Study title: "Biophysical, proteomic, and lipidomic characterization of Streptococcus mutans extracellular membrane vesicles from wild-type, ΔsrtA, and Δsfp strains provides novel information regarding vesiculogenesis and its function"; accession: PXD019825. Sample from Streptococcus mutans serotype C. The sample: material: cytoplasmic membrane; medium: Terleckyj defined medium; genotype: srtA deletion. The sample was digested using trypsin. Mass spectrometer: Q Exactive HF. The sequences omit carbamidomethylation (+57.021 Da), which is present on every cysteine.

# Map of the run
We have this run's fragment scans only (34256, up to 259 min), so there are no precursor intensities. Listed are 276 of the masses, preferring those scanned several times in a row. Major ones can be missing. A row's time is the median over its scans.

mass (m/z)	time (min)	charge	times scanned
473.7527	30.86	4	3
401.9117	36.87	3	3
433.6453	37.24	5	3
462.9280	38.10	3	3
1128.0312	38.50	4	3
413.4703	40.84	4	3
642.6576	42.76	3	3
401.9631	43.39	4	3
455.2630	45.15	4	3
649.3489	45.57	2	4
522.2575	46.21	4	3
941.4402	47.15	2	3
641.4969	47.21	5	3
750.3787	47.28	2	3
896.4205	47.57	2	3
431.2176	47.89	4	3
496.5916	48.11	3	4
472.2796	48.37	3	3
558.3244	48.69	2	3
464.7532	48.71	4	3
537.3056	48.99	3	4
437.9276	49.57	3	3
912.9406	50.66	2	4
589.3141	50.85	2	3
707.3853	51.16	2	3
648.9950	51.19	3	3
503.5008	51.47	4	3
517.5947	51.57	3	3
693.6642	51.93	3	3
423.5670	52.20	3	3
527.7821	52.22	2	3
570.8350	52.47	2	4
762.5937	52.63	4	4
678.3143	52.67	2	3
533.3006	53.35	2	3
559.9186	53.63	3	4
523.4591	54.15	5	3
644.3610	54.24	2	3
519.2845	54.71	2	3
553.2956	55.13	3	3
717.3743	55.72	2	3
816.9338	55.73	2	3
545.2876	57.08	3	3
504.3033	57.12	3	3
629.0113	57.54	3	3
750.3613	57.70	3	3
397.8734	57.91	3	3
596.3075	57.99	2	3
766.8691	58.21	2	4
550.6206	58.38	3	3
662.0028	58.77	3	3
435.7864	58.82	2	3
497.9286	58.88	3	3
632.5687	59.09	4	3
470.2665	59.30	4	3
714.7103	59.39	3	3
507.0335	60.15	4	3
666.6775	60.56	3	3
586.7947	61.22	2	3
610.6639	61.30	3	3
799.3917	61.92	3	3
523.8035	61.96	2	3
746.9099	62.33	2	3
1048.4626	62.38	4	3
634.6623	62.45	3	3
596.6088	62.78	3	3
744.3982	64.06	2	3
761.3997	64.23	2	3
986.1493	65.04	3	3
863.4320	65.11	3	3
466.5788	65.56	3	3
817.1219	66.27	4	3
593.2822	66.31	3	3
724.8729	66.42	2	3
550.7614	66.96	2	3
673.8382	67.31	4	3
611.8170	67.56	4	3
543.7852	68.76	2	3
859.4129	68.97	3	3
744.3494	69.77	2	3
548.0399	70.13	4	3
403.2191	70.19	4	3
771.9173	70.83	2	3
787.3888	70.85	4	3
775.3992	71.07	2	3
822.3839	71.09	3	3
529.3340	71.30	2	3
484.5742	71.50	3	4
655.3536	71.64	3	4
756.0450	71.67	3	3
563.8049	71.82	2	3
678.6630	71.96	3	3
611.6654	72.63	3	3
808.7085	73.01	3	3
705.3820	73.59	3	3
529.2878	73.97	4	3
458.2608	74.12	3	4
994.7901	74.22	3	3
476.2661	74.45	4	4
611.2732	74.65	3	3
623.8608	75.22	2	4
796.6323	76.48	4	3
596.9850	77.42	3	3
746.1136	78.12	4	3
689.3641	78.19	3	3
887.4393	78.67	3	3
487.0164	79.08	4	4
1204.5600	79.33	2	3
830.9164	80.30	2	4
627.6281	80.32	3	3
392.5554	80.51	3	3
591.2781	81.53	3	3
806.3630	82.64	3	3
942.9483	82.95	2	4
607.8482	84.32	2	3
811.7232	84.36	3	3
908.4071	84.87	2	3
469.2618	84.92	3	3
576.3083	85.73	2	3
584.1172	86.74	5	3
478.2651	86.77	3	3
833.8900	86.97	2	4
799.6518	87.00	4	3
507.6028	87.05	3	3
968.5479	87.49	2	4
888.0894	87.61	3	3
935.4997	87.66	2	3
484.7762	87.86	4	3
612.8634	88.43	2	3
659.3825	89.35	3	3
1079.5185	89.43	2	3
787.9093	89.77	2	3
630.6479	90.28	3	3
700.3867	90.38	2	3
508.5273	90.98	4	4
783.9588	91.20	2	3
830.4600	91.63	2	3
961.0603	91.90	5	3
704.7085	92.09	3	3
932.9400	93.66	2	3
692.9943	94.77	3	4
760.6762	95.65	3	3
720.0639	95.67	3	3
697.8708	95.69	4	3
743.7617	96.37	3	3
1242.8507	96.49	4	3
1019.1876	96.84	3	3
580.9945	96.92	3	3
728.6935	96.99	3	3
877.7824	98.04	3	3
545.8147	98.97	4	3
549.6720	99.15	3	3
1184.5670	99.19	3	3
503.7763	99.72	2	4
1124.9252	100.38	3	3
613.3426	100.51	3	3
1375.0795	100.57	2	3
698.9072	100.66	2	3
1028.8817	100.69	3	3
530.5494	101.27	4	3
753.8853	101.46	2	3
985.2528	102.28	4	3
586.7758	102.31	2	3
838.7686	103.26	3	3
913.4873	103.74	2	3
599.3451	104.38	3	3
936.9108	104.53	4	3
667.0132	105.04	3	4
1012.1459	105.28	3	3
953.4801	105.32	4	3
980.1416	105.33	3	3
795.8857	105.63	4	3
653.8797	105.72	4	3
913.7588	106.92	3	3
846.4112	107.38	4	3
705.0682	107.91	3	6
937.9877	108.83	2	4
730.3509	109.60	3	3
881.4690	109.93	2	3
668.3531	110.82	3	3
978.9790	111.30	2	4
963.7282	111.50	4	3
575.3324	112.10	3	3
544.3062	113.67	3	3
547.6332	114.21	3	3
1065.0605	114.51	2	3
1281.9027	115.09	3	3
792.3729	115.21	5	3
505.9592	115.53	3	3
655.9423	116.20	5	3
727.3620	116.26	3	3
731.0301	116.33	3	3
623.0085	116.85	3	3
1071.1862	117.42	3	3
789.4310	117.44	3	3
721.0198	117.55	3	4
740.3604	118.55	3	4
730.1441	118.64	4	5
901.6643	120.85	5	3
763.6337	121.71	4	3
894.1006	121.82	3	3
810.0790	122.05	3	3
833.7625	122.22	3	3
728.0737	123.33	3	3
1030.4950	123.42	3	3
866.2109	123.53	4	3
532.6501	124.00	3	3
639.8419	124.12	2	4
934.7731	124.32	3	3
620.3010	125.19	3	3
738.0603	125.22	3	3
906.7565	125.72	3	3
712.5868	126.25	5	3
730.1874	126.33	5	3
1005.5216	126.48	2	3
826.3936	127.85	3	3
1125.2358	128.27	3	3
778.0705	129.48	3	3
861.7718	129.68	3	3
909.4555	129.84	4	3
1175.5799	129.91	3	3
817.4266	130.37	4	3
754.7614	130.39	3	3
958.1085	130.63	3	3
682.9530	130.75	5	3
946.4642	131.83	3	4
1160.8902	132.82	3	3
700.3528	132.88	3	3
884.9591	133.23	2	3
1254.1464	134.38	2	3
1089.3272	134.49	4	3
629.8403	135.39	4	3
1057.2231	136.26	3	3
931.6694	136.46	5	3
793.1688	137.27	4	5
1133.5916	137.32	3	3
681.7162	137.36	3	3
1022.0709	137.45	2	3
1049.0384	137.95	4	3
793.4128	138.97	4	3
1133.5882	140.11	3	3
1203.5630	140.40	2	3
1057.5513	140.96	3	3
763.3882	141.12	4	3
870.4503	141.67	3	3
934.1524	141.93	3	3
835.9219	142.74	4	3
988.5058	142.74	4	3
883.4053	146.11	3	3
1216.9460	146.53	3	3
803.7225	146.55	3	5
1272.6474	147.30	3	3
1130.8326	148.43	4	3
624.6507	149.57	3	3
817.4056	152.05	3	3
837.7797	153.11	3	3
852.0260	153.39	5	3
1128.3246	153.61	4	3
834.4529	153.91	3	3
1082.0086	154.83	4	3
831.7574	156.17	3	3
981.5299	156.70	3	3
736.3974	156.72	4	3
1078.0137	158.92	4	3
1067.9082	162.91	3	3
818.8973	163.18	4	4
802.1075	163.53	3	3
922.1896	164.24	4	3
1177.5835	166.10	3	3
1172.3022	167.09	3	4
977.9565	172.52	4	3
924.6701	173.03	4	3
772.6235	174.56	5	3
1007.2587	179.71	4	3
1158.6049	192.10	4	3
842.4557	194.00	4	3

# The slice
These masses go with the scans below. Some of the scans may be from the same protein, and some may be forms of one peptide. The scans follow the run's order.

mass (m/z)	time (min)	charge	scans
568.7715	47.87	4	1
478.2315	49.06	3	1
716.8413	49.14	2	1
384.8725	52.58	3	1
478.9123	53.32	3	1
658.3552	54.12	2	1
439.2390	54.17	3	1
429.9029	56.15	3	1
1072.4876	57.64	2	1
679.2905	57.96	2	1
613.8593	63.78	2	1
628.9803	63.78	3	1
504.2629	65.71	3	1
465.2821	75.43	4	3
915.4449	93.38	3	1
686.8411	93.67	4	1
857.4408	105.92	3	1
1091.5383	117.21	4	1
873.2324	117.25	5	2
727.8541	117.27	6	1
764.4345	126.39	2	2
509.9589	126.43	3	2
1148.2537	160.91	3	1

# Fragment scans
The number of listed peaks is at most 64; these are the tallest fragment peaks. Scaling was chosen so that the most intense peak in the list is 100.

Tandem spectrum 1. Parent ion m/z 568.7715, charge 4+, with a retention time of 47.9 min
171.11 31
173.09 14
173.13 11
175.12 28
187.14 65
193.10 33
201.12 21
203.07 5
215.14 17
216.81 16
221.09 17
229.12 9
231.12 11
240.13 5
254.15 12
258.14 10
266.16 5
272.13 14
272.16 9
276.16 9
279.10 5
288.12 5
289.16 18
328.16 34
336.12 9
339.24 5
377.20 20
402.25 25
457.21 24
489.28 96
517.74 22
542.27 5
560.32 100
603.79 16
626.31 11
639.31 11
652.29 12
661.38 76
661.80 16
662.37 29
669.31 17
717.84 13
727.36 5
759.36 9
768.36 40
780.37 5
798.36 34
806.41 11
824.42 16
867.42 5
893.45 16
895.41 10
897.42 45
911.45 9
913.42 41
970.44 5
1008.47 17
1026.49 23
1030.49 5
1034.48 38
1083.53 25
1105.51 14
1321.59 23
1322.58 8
Peptide call: KHQTMTADIGYDSYTASINR
Confidence: 0.99
Annotation: 175.12 = y1; 254.15 = internal ASI-H2O; 266.16 = b2; 272.13 = y2-NH3; 272.16 = internal ASI; 288.12 = internal TAD; 289.16 = y2; 336.12 = internal GYD; 402.25 = y3; 457.21 = b8 2+; 489.28 = y4; 542.27 = b10 2+; 560.32 = y5; 626.31 = b5; 727.36 = b6; 806.41 = y7-H2O; 824.42 = y7; 893.45 = y8-H2O; 895.41 = b8-H2O; 911.45 = y8; 913.42 = b8; 1008.47 = y9-H2O; 1026.49 = b9; 1083.53 = b10

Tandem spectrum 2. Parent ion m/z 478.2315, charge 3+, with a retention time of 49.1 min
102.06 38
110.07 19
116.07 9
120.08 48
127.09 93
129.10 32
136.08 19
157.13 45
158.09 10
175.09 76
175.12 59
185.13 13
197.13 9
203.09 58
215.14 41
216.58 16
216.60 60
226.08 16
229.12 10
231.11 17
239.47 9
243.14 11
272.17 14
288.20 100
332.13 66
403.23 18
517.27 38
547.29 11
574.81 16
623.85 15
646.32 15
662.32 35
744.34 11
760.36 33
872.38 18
Peptide call: AMEIVENENDLR
Confidence: 0.99
Annotation: 102.06 = E immonium; 158.09 = y1-NH3; 175.09 = a2; 175.12 = y1; 203.09 = b2; 215.14 = internal EI-CO; 229.12 = internal VE; 243.14 = internal EI; 288.20 = y2; 332.13 = b3; 403.23 = y3; 517.27 = y4; 646.32 = y5; 760.36 = y6; 872.38 = y7-NH3

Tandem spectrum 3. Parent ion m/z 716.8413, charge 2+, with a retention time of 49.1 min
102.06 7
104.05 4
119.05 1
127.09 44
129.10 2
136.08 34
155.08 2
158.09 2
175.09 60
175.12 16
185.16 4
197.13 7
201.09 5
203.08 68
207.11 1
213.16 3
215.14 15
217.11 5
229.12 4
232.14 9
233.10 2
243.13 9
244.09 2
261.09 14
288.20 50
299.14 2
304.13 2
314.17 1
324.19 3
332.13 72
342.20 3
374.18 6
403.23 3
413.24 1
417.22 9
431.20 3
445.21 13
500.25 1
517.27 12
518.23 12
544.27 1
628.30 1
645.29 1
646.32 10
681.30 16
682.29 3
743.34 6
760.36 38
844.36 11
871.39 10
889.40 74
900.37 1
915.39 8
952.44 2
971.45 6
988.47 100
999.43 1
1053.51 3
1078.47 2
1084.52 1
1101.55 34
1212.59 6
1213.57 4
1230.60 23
Same neutral mass as scan 2, in a different charge state and at about the same time. Recurring here: scan 2's b2, b3, y1, y2, y3, y4, y5 and y6.
Peptide call: AMEIVENENDLR
Confidence: 0.99
Annotation: 102.06 = E immonium; 104.05 = M immonium; 158.09 = y1-NH3; 175.09 = a2; 175.12 = y1; 185.16 = internal IV-CO; 203.08 = b2; 213.16 = internal IV; 215.14 = internal EI-CO; 229.12 = internal VE; 233.10 = internal ME-CO; 243.13 = internal EI; 244.09 = internal EN; 261.09 = internal ME; 288.20 = y2; 304.13 = a3; 324.19 = internal EIV-H2O; 332.13 = b3; 342.20 = internal EIV; 374.18 = internal MEI; 403.23 = y3; 417.22 = a4; 445.21 = b4; 500.25 = y4-NH3; 517.27 = y4; 628.30 = y5-H2O; 646.32 = y5; 743.34 = y6-NH3; 760.36 = y6; 871.39 = y7-H2O; 889.40 = y7; 971.45 = y8-NH3; 988.47 = y8; 1084.52 = y9-NH3; 1101.55 = y9; 1213.57 = y10-NH3; 1230.60 = y10

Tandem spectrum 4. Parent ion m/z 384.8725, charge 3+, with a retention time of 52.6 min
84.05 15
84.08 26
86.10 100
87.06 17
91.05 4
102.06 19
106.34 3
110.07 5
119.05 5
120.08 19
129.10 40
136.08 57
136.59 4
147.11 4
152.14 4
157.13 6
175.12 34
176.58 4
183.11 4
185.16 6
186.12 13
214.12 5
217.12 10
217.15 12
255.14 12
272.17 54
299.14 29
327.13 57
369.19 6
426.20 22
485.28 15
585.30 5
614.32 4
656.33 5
Peptide call: YYVIEVNPR
Confidence: 0.99
Annotation: 84.05 = E-H2O immonium; 86.10 = L/I immonium; 87.06 = N immonium; 102.06 = E immonium; 136.08 = Y immonium; 136.59 = y2 2+; 175.12 = y1; 186.12 = internal VN-CO; 214.12 = internal VN; 255.14 = y2-NH3; 272.17 = y2; 299.14 = a2; 327.13 = b2; 369.19 = y3-NH3; 426.20 = b3; 485.28 = y4; 614.32 = y5

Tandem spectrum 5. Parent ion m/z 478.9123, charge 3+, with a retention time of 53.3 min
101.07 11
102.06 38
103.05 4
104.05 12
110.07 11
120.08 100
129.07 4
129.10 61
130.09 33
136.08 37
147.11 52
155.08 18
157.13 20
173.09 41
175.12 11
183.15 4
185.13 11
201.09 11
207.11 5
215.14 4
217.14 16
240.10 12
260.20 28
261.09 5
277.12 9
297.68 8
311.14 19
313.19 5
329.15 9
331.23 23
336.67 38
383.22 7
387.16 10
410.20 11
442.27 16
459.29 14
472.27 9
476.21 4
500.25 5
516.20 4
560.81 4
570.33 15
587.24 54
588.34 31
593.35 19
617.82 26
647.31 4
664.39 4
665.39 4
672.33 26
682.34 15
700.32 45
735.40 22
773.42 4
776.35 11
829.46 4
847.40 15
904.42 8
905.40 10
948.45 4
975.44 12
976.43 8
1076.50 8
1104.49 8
Peptide call: AEDRDLFEQALK
Confidence: 0.99
Annotation: 101.07 = Q immonium; 102.06 = E immonium; 120.08 = F immonium; 129.10 = y1-H2O; 130.09 = y1-NH3; 147.11 = y1; 157.13 = internal AL-CO; 173.09 = a2; 185.13 = internal AL; 201.09 = b2; 260.20 = y2; 277.12 = internal FE; 311.14 = internal EQA-H2O; 313.19 = internal QAL; 329.15 = internal EQA; 331.23 = y3; 387.16 = internal DRD; 442.27 = y4-NH3; 459.29 = y4; 476.21 = internal FEQA; 500.25 = internal DRDL; 516.20 = internal EDRD; 570.33 = y5-H2O; 587.24 = b5; 588.34 = y5; 617.82 = y10 2+; 672.33 = a6; 682.34 = y11 2+; 700.32 = b6; 735.40 = y6; 847.40 = b7; 976.43 = b8; 1076.50 = a9; 1104.49 = b9

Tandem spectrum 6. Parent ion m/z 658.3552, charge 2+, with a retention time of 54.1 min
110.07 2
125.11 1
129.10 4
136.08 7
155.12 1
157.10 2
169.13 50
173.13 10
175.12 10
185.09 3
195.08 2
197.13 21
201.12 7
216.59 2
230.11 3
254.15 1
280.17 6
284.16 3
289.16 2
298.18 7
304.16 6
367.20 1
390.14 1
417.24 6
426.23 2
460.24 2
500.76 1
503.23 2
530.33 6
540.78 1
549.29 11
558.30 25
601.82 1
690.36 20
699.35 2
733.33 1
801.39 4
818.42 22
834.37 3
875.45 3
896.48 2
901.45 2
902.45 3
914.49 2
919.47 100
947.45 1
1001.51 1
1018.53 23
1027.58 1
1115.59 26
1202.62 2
Peptide call: LSPVTQCLIER
Confidence: 0.99
Annotation: 157.10 = internal SP-CO; 169.13 = internal PV-CO; 173.13 = a2; 175.12 = y1; 185.09 = internal SP; 197.13 = internal PV; 201.12 = b2; 230.11 = internal TQ; 280.17 = b3-H2O; 284.16 = internal SPV; 298.18 = b3; 304.16 = y2; 390.14 = internal TQC; 417.24 = y3; 426.23 = internal PVTQ; 460.24 = y7 2+; 500.76 = y8-H2O 2+; 503.23 = internal TQCL; 530.33 = y4; 549.29 = y9-H2O 2+; 558.30 = y9 2+; 601.82 = y10 2+; 690.36 = y5; 699.35 = internal PVTQCL; 801.39 = y6-NH3; 818.42 = y6; 901.45 = y7-H2O; 919.47 = y7; 1001.51 = y8-NH3; 1018.53 = y8; 1115.59 = y9; 1202.62 = y10

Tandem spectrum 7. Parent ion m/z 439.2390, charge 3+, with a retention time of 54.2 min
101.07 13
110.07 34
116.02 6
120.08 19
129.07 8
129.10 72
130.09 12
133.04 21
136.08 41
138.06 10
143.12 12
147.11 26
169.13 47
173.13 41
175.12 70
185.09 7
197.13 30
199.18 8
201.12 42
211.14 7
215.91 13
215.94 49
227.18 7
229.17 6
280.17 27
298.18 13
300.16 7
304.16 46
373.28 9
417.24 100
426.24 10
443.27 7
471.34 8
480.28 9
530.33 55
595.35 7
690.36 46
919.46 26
The same neutral mass as scan 6, in a different charge state and at about the same time. Recurring here: scan 6's b2, b3, y1, y2, y3, y4, y5 and y7.
Peptide call: LSPVTQCLIER
Confidence: 0.99
Annotation: 101.07 = Q immonium; 133.04 = C(cam) immonium; 169.13 = internal PV-CO; 173.13 = a2; 175.12 = y1; 185.09 = internal SP; 197.13 = internal PV; 199.18 = internal LI-CO; 201.12 = b2; 227.18 = internal LI; 280.17 = b3-H2O; 298.18 = b3; 304.16 = y2; 417.24 = y3; 426.24 = internal PVTQ; 480.28 = b5-H2O; 530.33 = y4; 690.36 = y5; 919.46 = y7

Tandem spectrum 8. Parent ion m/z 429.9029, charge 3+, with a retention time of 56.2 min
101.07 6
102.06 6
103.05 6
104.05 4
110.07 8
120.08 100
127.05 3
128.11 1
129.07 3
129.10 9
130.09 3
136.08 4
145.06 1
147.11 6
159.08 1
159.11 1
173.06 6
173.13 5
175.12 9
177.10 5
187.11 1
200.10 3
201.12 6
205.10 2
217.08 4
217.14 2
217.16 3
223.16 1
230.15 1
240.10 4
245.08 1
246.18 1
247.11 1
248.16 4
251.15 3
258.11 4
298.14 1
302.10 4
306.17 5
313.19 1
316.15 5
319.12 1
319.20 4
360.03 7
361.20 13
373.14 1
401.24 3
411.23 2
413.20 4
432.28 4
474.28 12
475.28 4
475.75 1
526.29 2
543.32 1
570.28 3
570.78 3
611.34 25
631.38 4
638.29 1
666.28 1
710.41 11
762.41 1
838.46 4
Peptide call: VTDIPMAQIATK
Confidence: 0.90
Annotation: 101.07 = Q immonium; 104.05 = M immonium; 129.10 = y1-H2O; 130.09 = y1-NH3; 147.11 = y1; 173.13 = a2; 201.12 = b2; 230.15 = y2-H2O; 248.16 = y2; 298.14 = b3-H2O; 316.15 = b3; 319.20 = y3; 432.28 = y4; 526.29 = b5; 543.32 = y5-NH3; 631.38 = y6; 762.41 = y7
Further peaks fit a co-eluting peptide: FGDEQVHIWR (3+), giving 175.12 = y1; 205.10 = b2; 361.20 = y2; 474.28 = y3; 611.34 = y4; 710.41 = y5; 838.46 = y6

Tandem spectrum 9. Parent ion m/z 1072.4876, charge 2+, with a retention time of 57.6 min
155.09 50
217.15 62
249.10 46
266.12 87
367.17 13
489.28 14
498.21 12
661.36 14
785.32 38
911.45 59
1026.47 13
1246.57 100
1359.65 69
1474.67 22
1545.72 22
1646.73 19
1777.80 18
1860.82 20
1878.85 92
Against scan 1, this peptide measures about 128.10 Da lighter. Recurring here: that scan's y4 and y8. Shifted by that mass: that scan's b5 to 498.21 (b4 here), b8 to 785.32 (b7 here).
Peptide call: HQTMTADIGYDSYTASINR
Confidence: 0.99
Annotation: 249.10 = b2-NH3; 266.12 = b2; 367.17 = b3; 489.28 = y4; 498.21 = b4; 661.36 = y6; 785.32 = b7; 911.45 = y8; 1026.47 = y9; 1246.57 = y11; 1359.65 = y12; 1474.67 = y13; 1545.72 = y14; 1777.80 = y16; 1860.82 = y17-H2O; 1878.85 = y17

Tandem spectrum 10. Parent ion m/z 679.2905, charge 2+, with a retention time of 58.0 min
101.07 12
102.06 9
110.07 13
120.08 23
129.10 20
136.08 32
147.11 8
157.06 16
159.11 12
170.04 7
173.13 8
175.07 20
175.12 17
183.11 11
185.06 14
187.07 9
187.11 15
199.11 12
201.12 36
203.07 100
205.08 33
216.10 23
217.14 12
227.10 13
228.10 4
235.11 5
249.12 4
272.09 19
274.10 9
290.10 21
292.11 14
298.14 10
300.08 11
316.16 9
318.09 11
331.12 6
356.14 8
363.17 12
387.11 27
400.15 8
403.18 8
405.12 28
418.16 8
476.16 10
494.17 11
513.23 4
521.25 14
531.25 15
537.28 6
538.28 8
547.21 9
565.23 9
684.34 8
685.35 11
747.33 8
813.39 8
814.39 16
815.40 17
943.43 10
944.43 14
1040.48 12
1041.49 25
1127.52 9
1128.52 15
Peptide call: LSDSQFSVSDSDA
Confidence: 0.99
Annotation: 101.07 = Q immonium; 120.08 = F immonium; 173.13 = a2; 183.11 = b2-H2O; 187.07 = y2-H2O; 201.12 = b2; 205.08 = y2; 272.09 = internal SDS-H2O; 274.10 = y3-H2O; 290.10 = internal SDS; 292.11 = y3; 298.14 = b3-H2O; 300.08 = internal DSD-H2O; 318.09 = internal DSD; 331.12 = internal DSQ; 363.17 = internal SQF; 403.18 = b4; 405.12 = internal SDSD; 418.16 = internal SDSQ; 476.16 = y5-H2O; 494.17 = y5; 513.23 = b5-H2O; 531.25 = b5; 747.33 = b7-H2O

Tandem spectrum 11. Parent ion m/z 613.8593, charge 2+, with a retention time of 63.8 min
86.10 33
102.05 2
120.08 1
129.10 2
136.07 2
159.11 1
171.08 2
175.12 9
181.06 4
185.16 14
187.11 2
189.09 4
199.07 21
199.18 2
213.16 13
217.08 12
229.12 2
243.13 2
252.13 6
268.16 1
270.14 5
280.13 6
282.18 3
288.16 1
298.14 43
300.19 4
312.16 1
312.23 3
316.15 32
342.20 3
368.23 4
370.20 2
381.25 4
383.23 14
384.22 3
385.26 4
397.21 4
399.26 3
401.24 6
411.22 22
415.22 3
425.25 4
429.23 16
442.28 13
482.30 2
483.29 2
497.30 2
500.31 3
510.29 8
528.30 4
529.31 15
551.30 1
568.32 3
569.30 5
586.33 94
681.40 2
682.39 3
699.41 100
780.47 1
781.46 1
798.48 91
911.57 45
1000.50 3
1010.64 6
Peptide call: ESVIVLGSGPIR
Confidence: 0.99
Annotation: 86.10 = L/I immonium; 102.05 = a1; 159.11 = internal SV-CO; 175.12 = y1; 185.16 = internal VI-CO; 187.11 = internal SV; 189.09 = a2; 199.07 = b2-H2O; 213.16 = internal VI; 217.08 = b2; 268.16 = internal GPI; 282.18 = internal SVI-H2O; 288.16 = a3; 298.14 = b3-H2O; 300.19 = internal SVI; 312.23 = internal VIV; 316.15 = b3; 368.23 = y3-NH3; 385.26 = y3; 399.26 = internal SVIV; 401.24 = a4; 411.22 = b4-H2O; 425.25 = y4-NH3; 429.23 = b4; 442.28 = y4; 510.29 = b5-H2O; 528.30 = b5; 529.31 = y5; 568.32 = y6-H2O; 569.30 = y6-NH3; 586.33 = y6; 681.40 = y7-H2O; 682.39 = y7-NH3; 699.41 = y7; 780.47 = y8-H2O; 781.46 = y8-NH3; 798.48 = y8; 911.57 = y9; 1010.64 = y10

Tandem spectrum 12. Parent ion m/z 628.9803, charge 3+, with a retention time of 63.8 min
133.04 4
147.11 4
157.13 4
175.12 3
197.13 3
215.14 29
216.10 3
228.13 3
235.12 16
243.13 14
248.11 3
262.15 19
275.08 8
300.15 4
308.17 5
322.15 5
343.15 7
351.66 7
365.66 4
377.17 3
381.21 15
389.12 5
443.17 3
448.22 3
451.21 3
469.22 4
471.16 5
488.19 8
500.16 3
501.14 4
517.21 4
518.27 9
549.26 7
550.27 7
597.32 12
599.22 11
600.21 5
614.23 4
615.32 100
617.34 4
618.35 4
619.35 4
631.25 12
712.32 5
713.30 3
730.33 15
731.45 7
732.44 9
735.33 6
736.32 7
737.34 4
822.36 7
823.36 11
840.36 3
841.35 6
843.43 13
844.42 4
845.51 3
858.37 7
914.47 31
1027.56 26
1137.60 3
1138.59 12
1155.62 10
Peptide call: IEGGCNVQLALDPHSFK
Confidence: 0.99
Annotation: 133.04 = C(cam) immonium; 147.11 = y1; 215.14 = a2; 228.13 = internal VQ; 235.12 = internal PH; 243.13 = b2; 275.08 = internal CN; 300.15 = b3; 308.17 = y5 2+; 322.15 = internal PHS; 381.21 = y3; 389.12 = internal GGCN; 469.22 = internal PHSF; 517.21 = b5; 518.27 = y4; 597.32 = y5-H2O; 614.23 = b6-NH3; 615.32 = y5; 631.25 = b6; 730.33 = b7; 840.36 = b8-H2O; 841.35 = b8-NH3; 843.43 = y7; 858.37 = b8; 914.47 = y8; 1027.56 = y9; 1137.60 = y10-H2O; 1138.59 = y10-NH3; 1155.62 = y10

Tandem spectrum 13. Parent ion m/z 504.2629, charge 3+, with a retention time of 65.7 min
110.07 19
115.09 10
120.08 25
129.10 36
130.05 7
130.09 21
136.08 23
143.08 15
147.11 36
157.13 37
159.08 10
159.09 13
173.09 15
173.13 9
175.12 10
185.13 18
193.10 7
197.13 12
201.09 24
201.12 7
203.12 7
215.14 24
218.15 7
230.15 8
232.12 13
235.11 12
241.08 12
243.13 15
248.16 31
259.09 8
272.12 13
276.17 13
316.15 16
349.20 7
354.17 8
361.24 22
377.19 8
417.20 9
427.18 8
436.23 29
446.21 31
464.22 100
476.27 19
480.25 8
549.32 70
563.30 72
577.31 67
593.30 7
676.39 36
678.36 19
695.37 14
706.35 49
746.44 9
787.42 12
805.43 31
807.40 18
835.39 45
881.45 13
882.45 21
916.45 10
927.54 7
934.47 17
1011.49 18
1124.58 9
Peptide call: RGYSIEELSDLTK
Confidence: 0.99
Annotation: 129.10 = y1-H2O; 130.09 = y1-NH3; 136.08 = Y immonium; 147.11 = y1; 173.13 = internal SI-CO; 197.13 = internal LT-H2O; 201.12 = internal SI; 215.14 = internal LT; 230.15 = y2-H2O; 241.08 = internal EE-H2O; 243.13 = internal IE; 248.16 = y2; 259.09 = internal EE; 316.15 = internal LSD; 349.20 = a3; 361.24 = y3; 377.19 = b3; 417.20 = internal SDLT; 436.23 = a4; 446.21 = b4-H2O; 464.22 = b4; 476.27 = y4; 549.32 = a5; 563.30 = y5; 577.31 = b5; 676.39 = y6; 678.36 = a6; 706.35 = b6; 787.42 = y7-H2O; 805.43 = y7; 807.40 = a7; 835.39 = b7; 916.45 = y8-H2O; 934.47 = y8

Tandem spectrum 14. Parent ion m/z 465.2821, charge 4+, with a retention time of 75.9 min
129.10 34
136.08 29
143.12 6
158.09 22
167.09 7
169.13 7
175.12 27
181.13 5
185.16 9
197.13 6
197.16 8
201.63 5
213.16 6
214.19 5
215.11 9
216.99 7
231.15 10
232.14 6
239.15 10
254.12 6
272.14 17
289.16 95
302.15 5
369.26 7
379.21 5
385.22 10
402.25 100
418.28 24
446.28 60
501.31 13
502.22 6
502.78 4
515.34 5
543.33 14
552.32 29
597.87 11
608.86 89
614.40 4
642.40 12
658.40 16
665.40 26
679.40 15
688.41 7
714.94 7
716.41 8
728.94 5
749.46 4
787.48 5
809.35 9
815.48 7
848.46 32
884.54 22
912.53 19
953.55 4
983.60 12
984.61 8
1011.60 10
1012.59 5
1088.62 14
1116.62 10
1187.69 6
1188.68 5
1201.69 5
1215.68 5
Peptide call: KIGFPVLVRPSYVLGGR
Confidence: 0.99
Annotation: 136.08 = Y immonium; 158.09 = y1-NH3; 169.13 = internal PV-CO; 175.12 = y1; 185.16 = internal VL-CO; 197.13 = internal PV; 201.63 = y4 2+; 213.16 = internal VL; 214.19 = a2; 215.11 = y2-NH3; 232.14 = y2; 272.14 = y3-NH3; 289.16 = y3; 302.15 = internal GFP; 369.26 = internal LVR; 385.22 = y4-NH3; 402.25 = y4; 418.28 = a4; 446.28 = b4; 501.31 = y5; 502.78 = y9 2+; 543.33 = b5; 552.32 = y10 2+; 597.87 = b11 2+; 608.86 = y11 2+; 614.40 = a6; 642.40 = b6; 658.40 = y12 2+; 679.40 = b12 2+; 728.94 = b13 2+; 848.46 = y8

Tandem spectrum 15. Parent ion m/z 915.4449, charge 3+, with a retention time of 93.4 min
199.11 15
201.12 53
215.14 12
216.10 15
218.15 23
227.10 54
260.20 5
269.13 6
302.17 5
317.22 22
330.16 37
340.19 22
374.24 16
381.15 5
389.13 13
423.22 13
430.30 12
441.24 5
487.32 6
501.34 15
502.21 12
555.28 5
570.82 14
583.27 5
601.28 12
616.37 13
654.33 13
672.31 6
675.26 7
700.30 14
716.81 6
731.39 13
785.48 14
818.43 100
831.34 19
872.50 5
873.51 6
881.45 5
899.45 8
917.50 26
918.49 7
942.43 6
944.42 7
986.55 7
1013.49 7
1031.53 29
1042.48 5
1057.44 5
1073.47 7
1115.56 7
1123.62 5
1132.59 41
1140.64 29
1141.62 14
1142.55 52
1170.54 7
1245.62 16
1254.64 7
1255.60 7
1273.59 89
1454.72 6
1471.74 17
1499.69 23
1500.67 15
Peptide call: SLEIGVYHNEMPELTNVSDDALVAK
Confidence: 0.90
Annotation: 199.11 = internal PE-CO; 201.12 = b2; 215.14 = internal LT; 216.10 = internal TN; 218.15 = y2; 227.10 = internal PE; 302.17 = a3; 317.22 = y3; 330.16 = b3; 340.19 = internal PEL; 381.15 = internal HNE; 389.13 = internal SDDA; 430.30 = y4; 441.24 = b8-H2O 2+; 501.34 = y5; 555.28 = internal PELTN; 616.37 = y6; 731.39 = y7; 818.43 = y8; 881.45 = b8-H2O; 899.45 = b8; 917.50 = y9; 1013.49 = b9; 1031.53 = y10; 1115.56 = y11-NH3; 1132.59 = y11; 1142.55 = b10; 1255.60 = b11-H2O; 1273.59 = b11; 1454.72 = y14-NH3; 1499.69 = b13

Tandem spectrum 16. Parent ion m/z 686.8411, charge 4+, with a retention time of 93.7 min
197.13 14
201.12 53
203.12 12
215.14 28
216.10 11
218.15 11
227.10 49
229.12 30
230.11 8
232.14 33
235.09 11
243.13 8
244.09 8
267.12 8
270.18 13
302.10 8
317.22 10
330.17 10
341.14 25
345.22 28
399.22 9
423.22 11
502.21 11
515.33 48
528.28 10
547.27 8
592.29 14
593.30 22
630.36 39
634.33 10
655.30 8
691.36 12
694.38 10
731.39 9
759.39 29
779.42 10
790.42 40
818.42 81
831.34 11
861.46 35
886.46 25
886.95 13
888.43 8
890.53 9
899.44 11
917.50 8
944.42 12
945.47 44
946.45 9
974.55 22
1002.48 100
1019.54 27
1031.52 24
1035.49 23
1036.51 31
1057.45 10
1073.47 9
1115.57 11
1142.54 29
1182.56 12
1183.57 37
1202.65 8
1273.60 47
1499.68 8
The same neutral mass as scan 15, at another charge and at about the same time. Shared peaks include scan 15's b11, b13, y2, y3, y7, y8, y9 and y10.
Peptide call: SLEIGVYHNEMPELTNVSDDALVAK
Confidence: 0.90
Annotation: 201.12 = b2; 218.15 = y2; 270.18 = internal IGV; 302.10 = internal DDA; 317.22 = y3; 330.17 = b3; 399.22 = internal EIGV; 731.39 = y7; 818.42 = y8; 917.50 = y9; 1031.52 = y10; 1115.57 = y11-NH3; 1142.54 = b10; 1273.60 = b11; 1499.68 = b13
Further peaks fit a co-eluting peptide: GISVEAEVGTIGGEEDGIIGR (3+), giving 232.14 = y2; 345.22 = y3; 515.33 = y5; 630.36 = y6; 759.39 = y7; 1002.48 = y10

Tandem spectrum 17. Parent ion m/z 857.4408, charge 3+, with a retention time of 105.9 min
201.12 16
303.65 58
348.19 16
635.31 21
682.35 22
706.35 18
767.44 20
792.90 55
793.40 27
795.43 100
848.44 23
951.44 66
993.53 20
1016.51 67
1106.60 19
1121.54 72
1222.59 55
Peptide call: ERPDAILPTLGGQTGLNMAMELSR
Confidence: 0.90
Annotation: 201.12 = internal LS; 635.31 = y5; 682.35 = b6; 706.35 = y6; 795.43 = b7; 951.44 = y8; 993.53 = b9; 1106.60 = b10; 1121.54 = y10; 1222.59 = y11

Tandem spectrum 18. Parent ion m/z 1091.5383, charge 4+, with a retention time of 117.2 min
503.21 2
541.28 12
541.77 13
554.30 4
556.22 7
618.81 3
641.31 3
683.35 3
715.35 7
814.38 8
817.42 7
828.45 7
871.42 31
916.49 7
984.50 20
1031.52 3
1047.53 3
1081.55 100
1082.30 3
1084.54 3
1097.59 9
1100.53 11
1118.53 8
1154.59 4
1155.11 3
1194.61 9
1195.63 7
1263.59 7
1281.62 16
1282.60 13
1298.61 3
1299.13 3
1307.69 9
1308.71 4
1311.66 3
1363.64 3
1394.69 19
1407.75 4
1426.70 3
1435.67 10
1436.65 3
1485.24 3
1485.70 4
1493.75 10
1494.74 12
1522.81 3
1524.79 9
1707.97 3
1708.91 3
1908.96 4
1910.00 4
Peptide call: unidentified

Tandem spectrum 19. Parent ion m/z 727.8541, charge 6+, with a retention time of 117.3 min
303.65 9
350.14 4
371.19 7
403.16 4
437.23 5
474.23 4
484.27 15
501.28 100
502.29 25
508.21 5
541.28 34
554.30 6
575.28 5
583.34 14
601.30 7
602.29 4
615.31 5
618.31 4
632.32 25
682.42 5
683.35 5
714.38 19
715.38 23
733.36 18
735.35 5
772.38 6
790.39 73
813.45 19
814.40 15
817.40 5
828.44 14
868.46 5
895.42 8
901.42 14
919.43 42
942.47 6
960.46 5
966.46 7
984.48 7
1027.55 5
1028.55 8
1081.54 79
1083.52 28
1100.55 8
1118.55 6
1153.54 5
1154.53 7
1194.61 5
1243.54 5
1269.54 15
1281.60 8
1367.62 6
Peptide call: ASPDHPVLVDSYLVGSECEVDAISDGKDVLIPGIMEHIER
Confidence: 0.60
Could also be: something unlisted (confidence 0.40)
Annotation: 508.21 = b5; 541.28 = y9 2+; 554.30 = y4; 632.32 = b12-H2O 2+; 683.35 = y5; 817.40 = b8; 966.46 = y8-H2O; 984.48 = y8; 1081.54 = y9; 1100.55 = b11-H2O; 1118.55 = b11; 1194.61 = y10; 1281.60 = b12
Further peaks fit a co-eluting peptide: MVDGVVLVVDAYEGTMPQTR (3+), giving 403.16 = b4; 501.28 = y4; 601.30 = b6; 714.38 = b7; 733.36 = y6; 813.45 = b8; 919.43 = y8; 1367.62 = y12

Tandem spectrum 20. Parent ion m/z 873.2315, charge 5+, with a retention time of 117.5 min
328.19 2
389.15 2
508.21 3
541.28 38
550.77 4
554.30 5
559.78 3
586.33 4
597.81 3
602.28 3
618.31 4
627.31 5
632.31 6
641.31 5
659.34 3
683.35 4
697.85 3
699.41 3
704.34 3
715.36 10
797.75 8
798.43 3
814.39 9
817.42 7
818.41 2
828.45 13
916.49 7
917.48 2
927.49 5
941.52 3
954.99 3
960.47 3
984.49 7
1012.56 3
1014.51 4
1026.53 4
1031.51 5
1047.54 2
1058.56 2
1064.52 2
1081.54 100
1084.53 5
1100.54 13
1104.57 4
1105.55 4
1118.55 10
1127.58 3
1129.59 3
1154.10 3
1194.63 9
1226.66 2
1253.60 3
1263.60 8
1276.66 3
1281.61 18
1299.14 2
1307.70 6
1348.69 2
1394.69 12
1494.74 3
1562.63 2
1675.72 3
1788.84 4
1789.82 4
Peptide call: ASPDHPVLVDSYLVGSECEVDAISDGKDVLIPGIMEHIER
Confidence: 0.90
Annotation: 328.19 = internal LVD; 389.15 = internal CEV; 508.21 = b5; 541.28 = y9 2+; 550.77 = b11-H2O 2+; 554.30 = y4; 559.78 = b11 2+; 597.81 = y10 2+; 632.31 = b12-H2O 2+; 641.31 = b12 2+; 683.35 = y5; 697.85 = b13 2+; 704.34 = b7; 814.39 = y6; 817.42 = b8; 916.49 = b9; 954.99 = y17 2+; 984.49 = y8; 1031.51 = b10; 1064.52 = y9-NH3; 1081.54 = y9; 1100.54 = b11-H2O; 1104.57 = y20 2+; 1118.55 = b11; 1154.10 = y21 2+; 1194.63 = y10; 1263.60 = b12-H2O; 1281.61 = b12; 1307.70 = y11; 1394.69 = b13

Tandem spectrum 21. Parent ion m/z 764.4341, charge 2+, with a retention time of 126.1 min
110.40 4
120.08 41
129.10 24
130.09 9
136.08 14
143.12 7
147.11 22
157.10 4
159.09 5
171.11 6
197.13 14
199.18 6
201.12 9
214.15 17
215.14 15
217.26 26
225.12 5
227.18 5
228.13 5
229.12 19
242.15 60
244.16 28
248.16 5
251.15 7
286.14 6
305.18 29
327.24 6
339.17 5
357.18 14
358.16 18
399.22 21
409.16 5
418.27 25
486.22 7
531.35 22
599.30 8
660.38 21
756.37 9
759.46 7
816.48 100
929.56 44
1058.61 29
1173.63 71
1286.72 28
Peptide call: AGILDELGVELLGTK
Confidence: 0.99
Annotation: 129.10 = y1-H2O; 130.09 = y1-NH3; 143.12 = internal GI-CO; 147.11 = y1; 157.10 = internal GV; 171.11 = internal GI; 199.18 = internal IL-CO; 201.12 = internal LD-CO; 214.15 = a3; 227.18 = internal IL; 229.12 = internal LD; 242.15 = b3; 248.16 = y2; 286.14 = internal GVE; 305.18 = y3; 358.16 = internal LDE; 399.22 = internal GILD; 418.27 = y4; 531.35 = y5; 599.30 = b6; 660.38 = y6; 759.46 = y7; 816.48 = y8; 929.56 = y9; 1058.61 = y10; 1173.63 = y11; 1286.72 = y12

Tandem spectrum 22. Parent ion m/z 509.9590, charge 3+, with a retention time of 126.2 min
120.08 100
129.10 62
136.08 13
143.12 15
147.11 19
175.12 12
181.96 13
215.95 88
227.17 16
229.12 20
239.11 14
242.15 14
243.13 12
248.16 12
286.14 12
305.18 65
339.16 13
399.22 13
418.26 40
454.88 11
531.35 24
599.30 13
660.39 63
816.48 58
Same neutral mass as scan 21, at another charge and at about the same time. Recurring here: that scan's b6, y1, y2, y3, y4, y5, y6 and y8.
Peptide call: AGILDELGVELLGTK
Confidence: 0.99
Annotation: 129.10 = y1-H2O; 147.11 = y1; 227.17 = internal IL; 229.12 = internal LD; 242.15 = b3; 243.13 = internal EL; 248.16 = y2; 286.14 = internal GVE; 305.18 = y3; 399.22 = internal GILD; 418.26 = y4; 531.35 = y5; 599.30 = b6; 660.39 = y6; 816.48 = y8

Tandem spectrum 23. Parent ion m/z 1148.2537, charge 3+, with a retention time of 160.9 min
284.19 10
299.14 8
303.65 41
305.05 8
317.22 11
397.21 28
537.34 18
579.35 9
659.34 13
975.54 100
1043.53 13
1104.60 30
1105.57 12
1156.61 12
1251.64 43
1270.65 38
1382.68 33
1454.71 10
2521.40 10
Peptide call: IAVGLTLDEMINPVTGTTYAMFEPALDYVVAK
Confidence: 0.90
Annotation: 284.19 = b3; 317.22 = y3; 397.21 = internal PALD; 537.34 = b6-H2O; 579.35 = y5; 975.54 = y9; 1043.53 = b10; 1104.60 = y10; 1156.61 = b11; 1251.64 = y11; 1270.65 = b12; 1382.68 = y12

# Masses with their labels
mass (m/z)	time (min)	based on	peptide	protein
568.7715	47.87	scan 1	KHQTMTADIGYDSYTASINR	Lipoprotein (A0AAX1K0W3)
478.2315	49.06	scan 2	AMEIVENENDLR	a variant or close relative of carB
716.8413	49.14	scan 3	AMEIVENENDLR	a variant or close relative of carB
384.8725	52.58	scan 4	YYVIEVNPR	carB
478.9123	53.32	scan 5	AEDRDLFEQALK	carB
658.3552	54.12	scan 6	LSPVTQCLIER	carB
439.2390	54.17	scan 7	LSPVTQCLIER	carB
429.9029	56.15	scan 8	VTDIPMAQIATK	carB
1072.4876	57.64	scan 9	HQTMTADIGYDSYTASINR	Lipoprotein (A0AAX1K0W3)
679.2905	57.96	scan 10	LSDSQFSVSDSDA	Lipoprotein (A0AAX1K0W3)
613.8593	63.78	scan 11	ESVIVLGSGPIR	carB
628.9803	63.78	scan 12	IEGGCNVQLALDPHSFK	carB
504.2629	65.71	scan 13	RGYSIEELSDLTK	carB
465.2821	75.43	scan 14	KIGFPVLVRPSYVLGGR	carB
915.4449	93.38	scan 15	SLEIGVYHNEMPELTNVSDDALVAK	carB
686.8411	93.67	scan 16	SLEIGVYHNEMPELTNVSDDALVAK	carB
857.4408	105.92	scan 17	ERPDAILPTLGGQTGLNMAMELSR	carB
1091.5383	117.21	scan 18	unassigned	-
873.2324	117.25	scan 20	ASPDHPVLVDSYLVGSECEVDAISDGKDVLIPGIMEHIER	carB
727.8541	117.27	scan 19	ASPDHPVLVDSYLVGSECEVDAISDGKDVLIPGIMEHIER (uncertain)	carB, if the peptide is right
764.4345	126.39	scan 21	AGILDELGVELLGTK	carB
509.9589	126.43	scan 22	AGILDELGVELLGTK	carB
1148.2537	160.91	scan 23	IAVGLTLDEMINPVTGTTYAMFEPALDYVVAK	carB

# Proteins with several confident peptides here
- Scans 1, 9 and 10: 3 peptides of Lipoprotein (IGS65_006560, A0AAX1K0W3). These scans cover residues 77-96 and 245-257 of its 257 residues.
- Scans 2, 3, 4, 5, 6, 7, 8, 11, 12, 13, 14, 15, 16, 17, 20, 21, 22 and 23: 14 peptides of Carbamoyl phosphate synthase large chain (carB, Q8DUP3) or of its close relatives. Scan 19 may belong here too.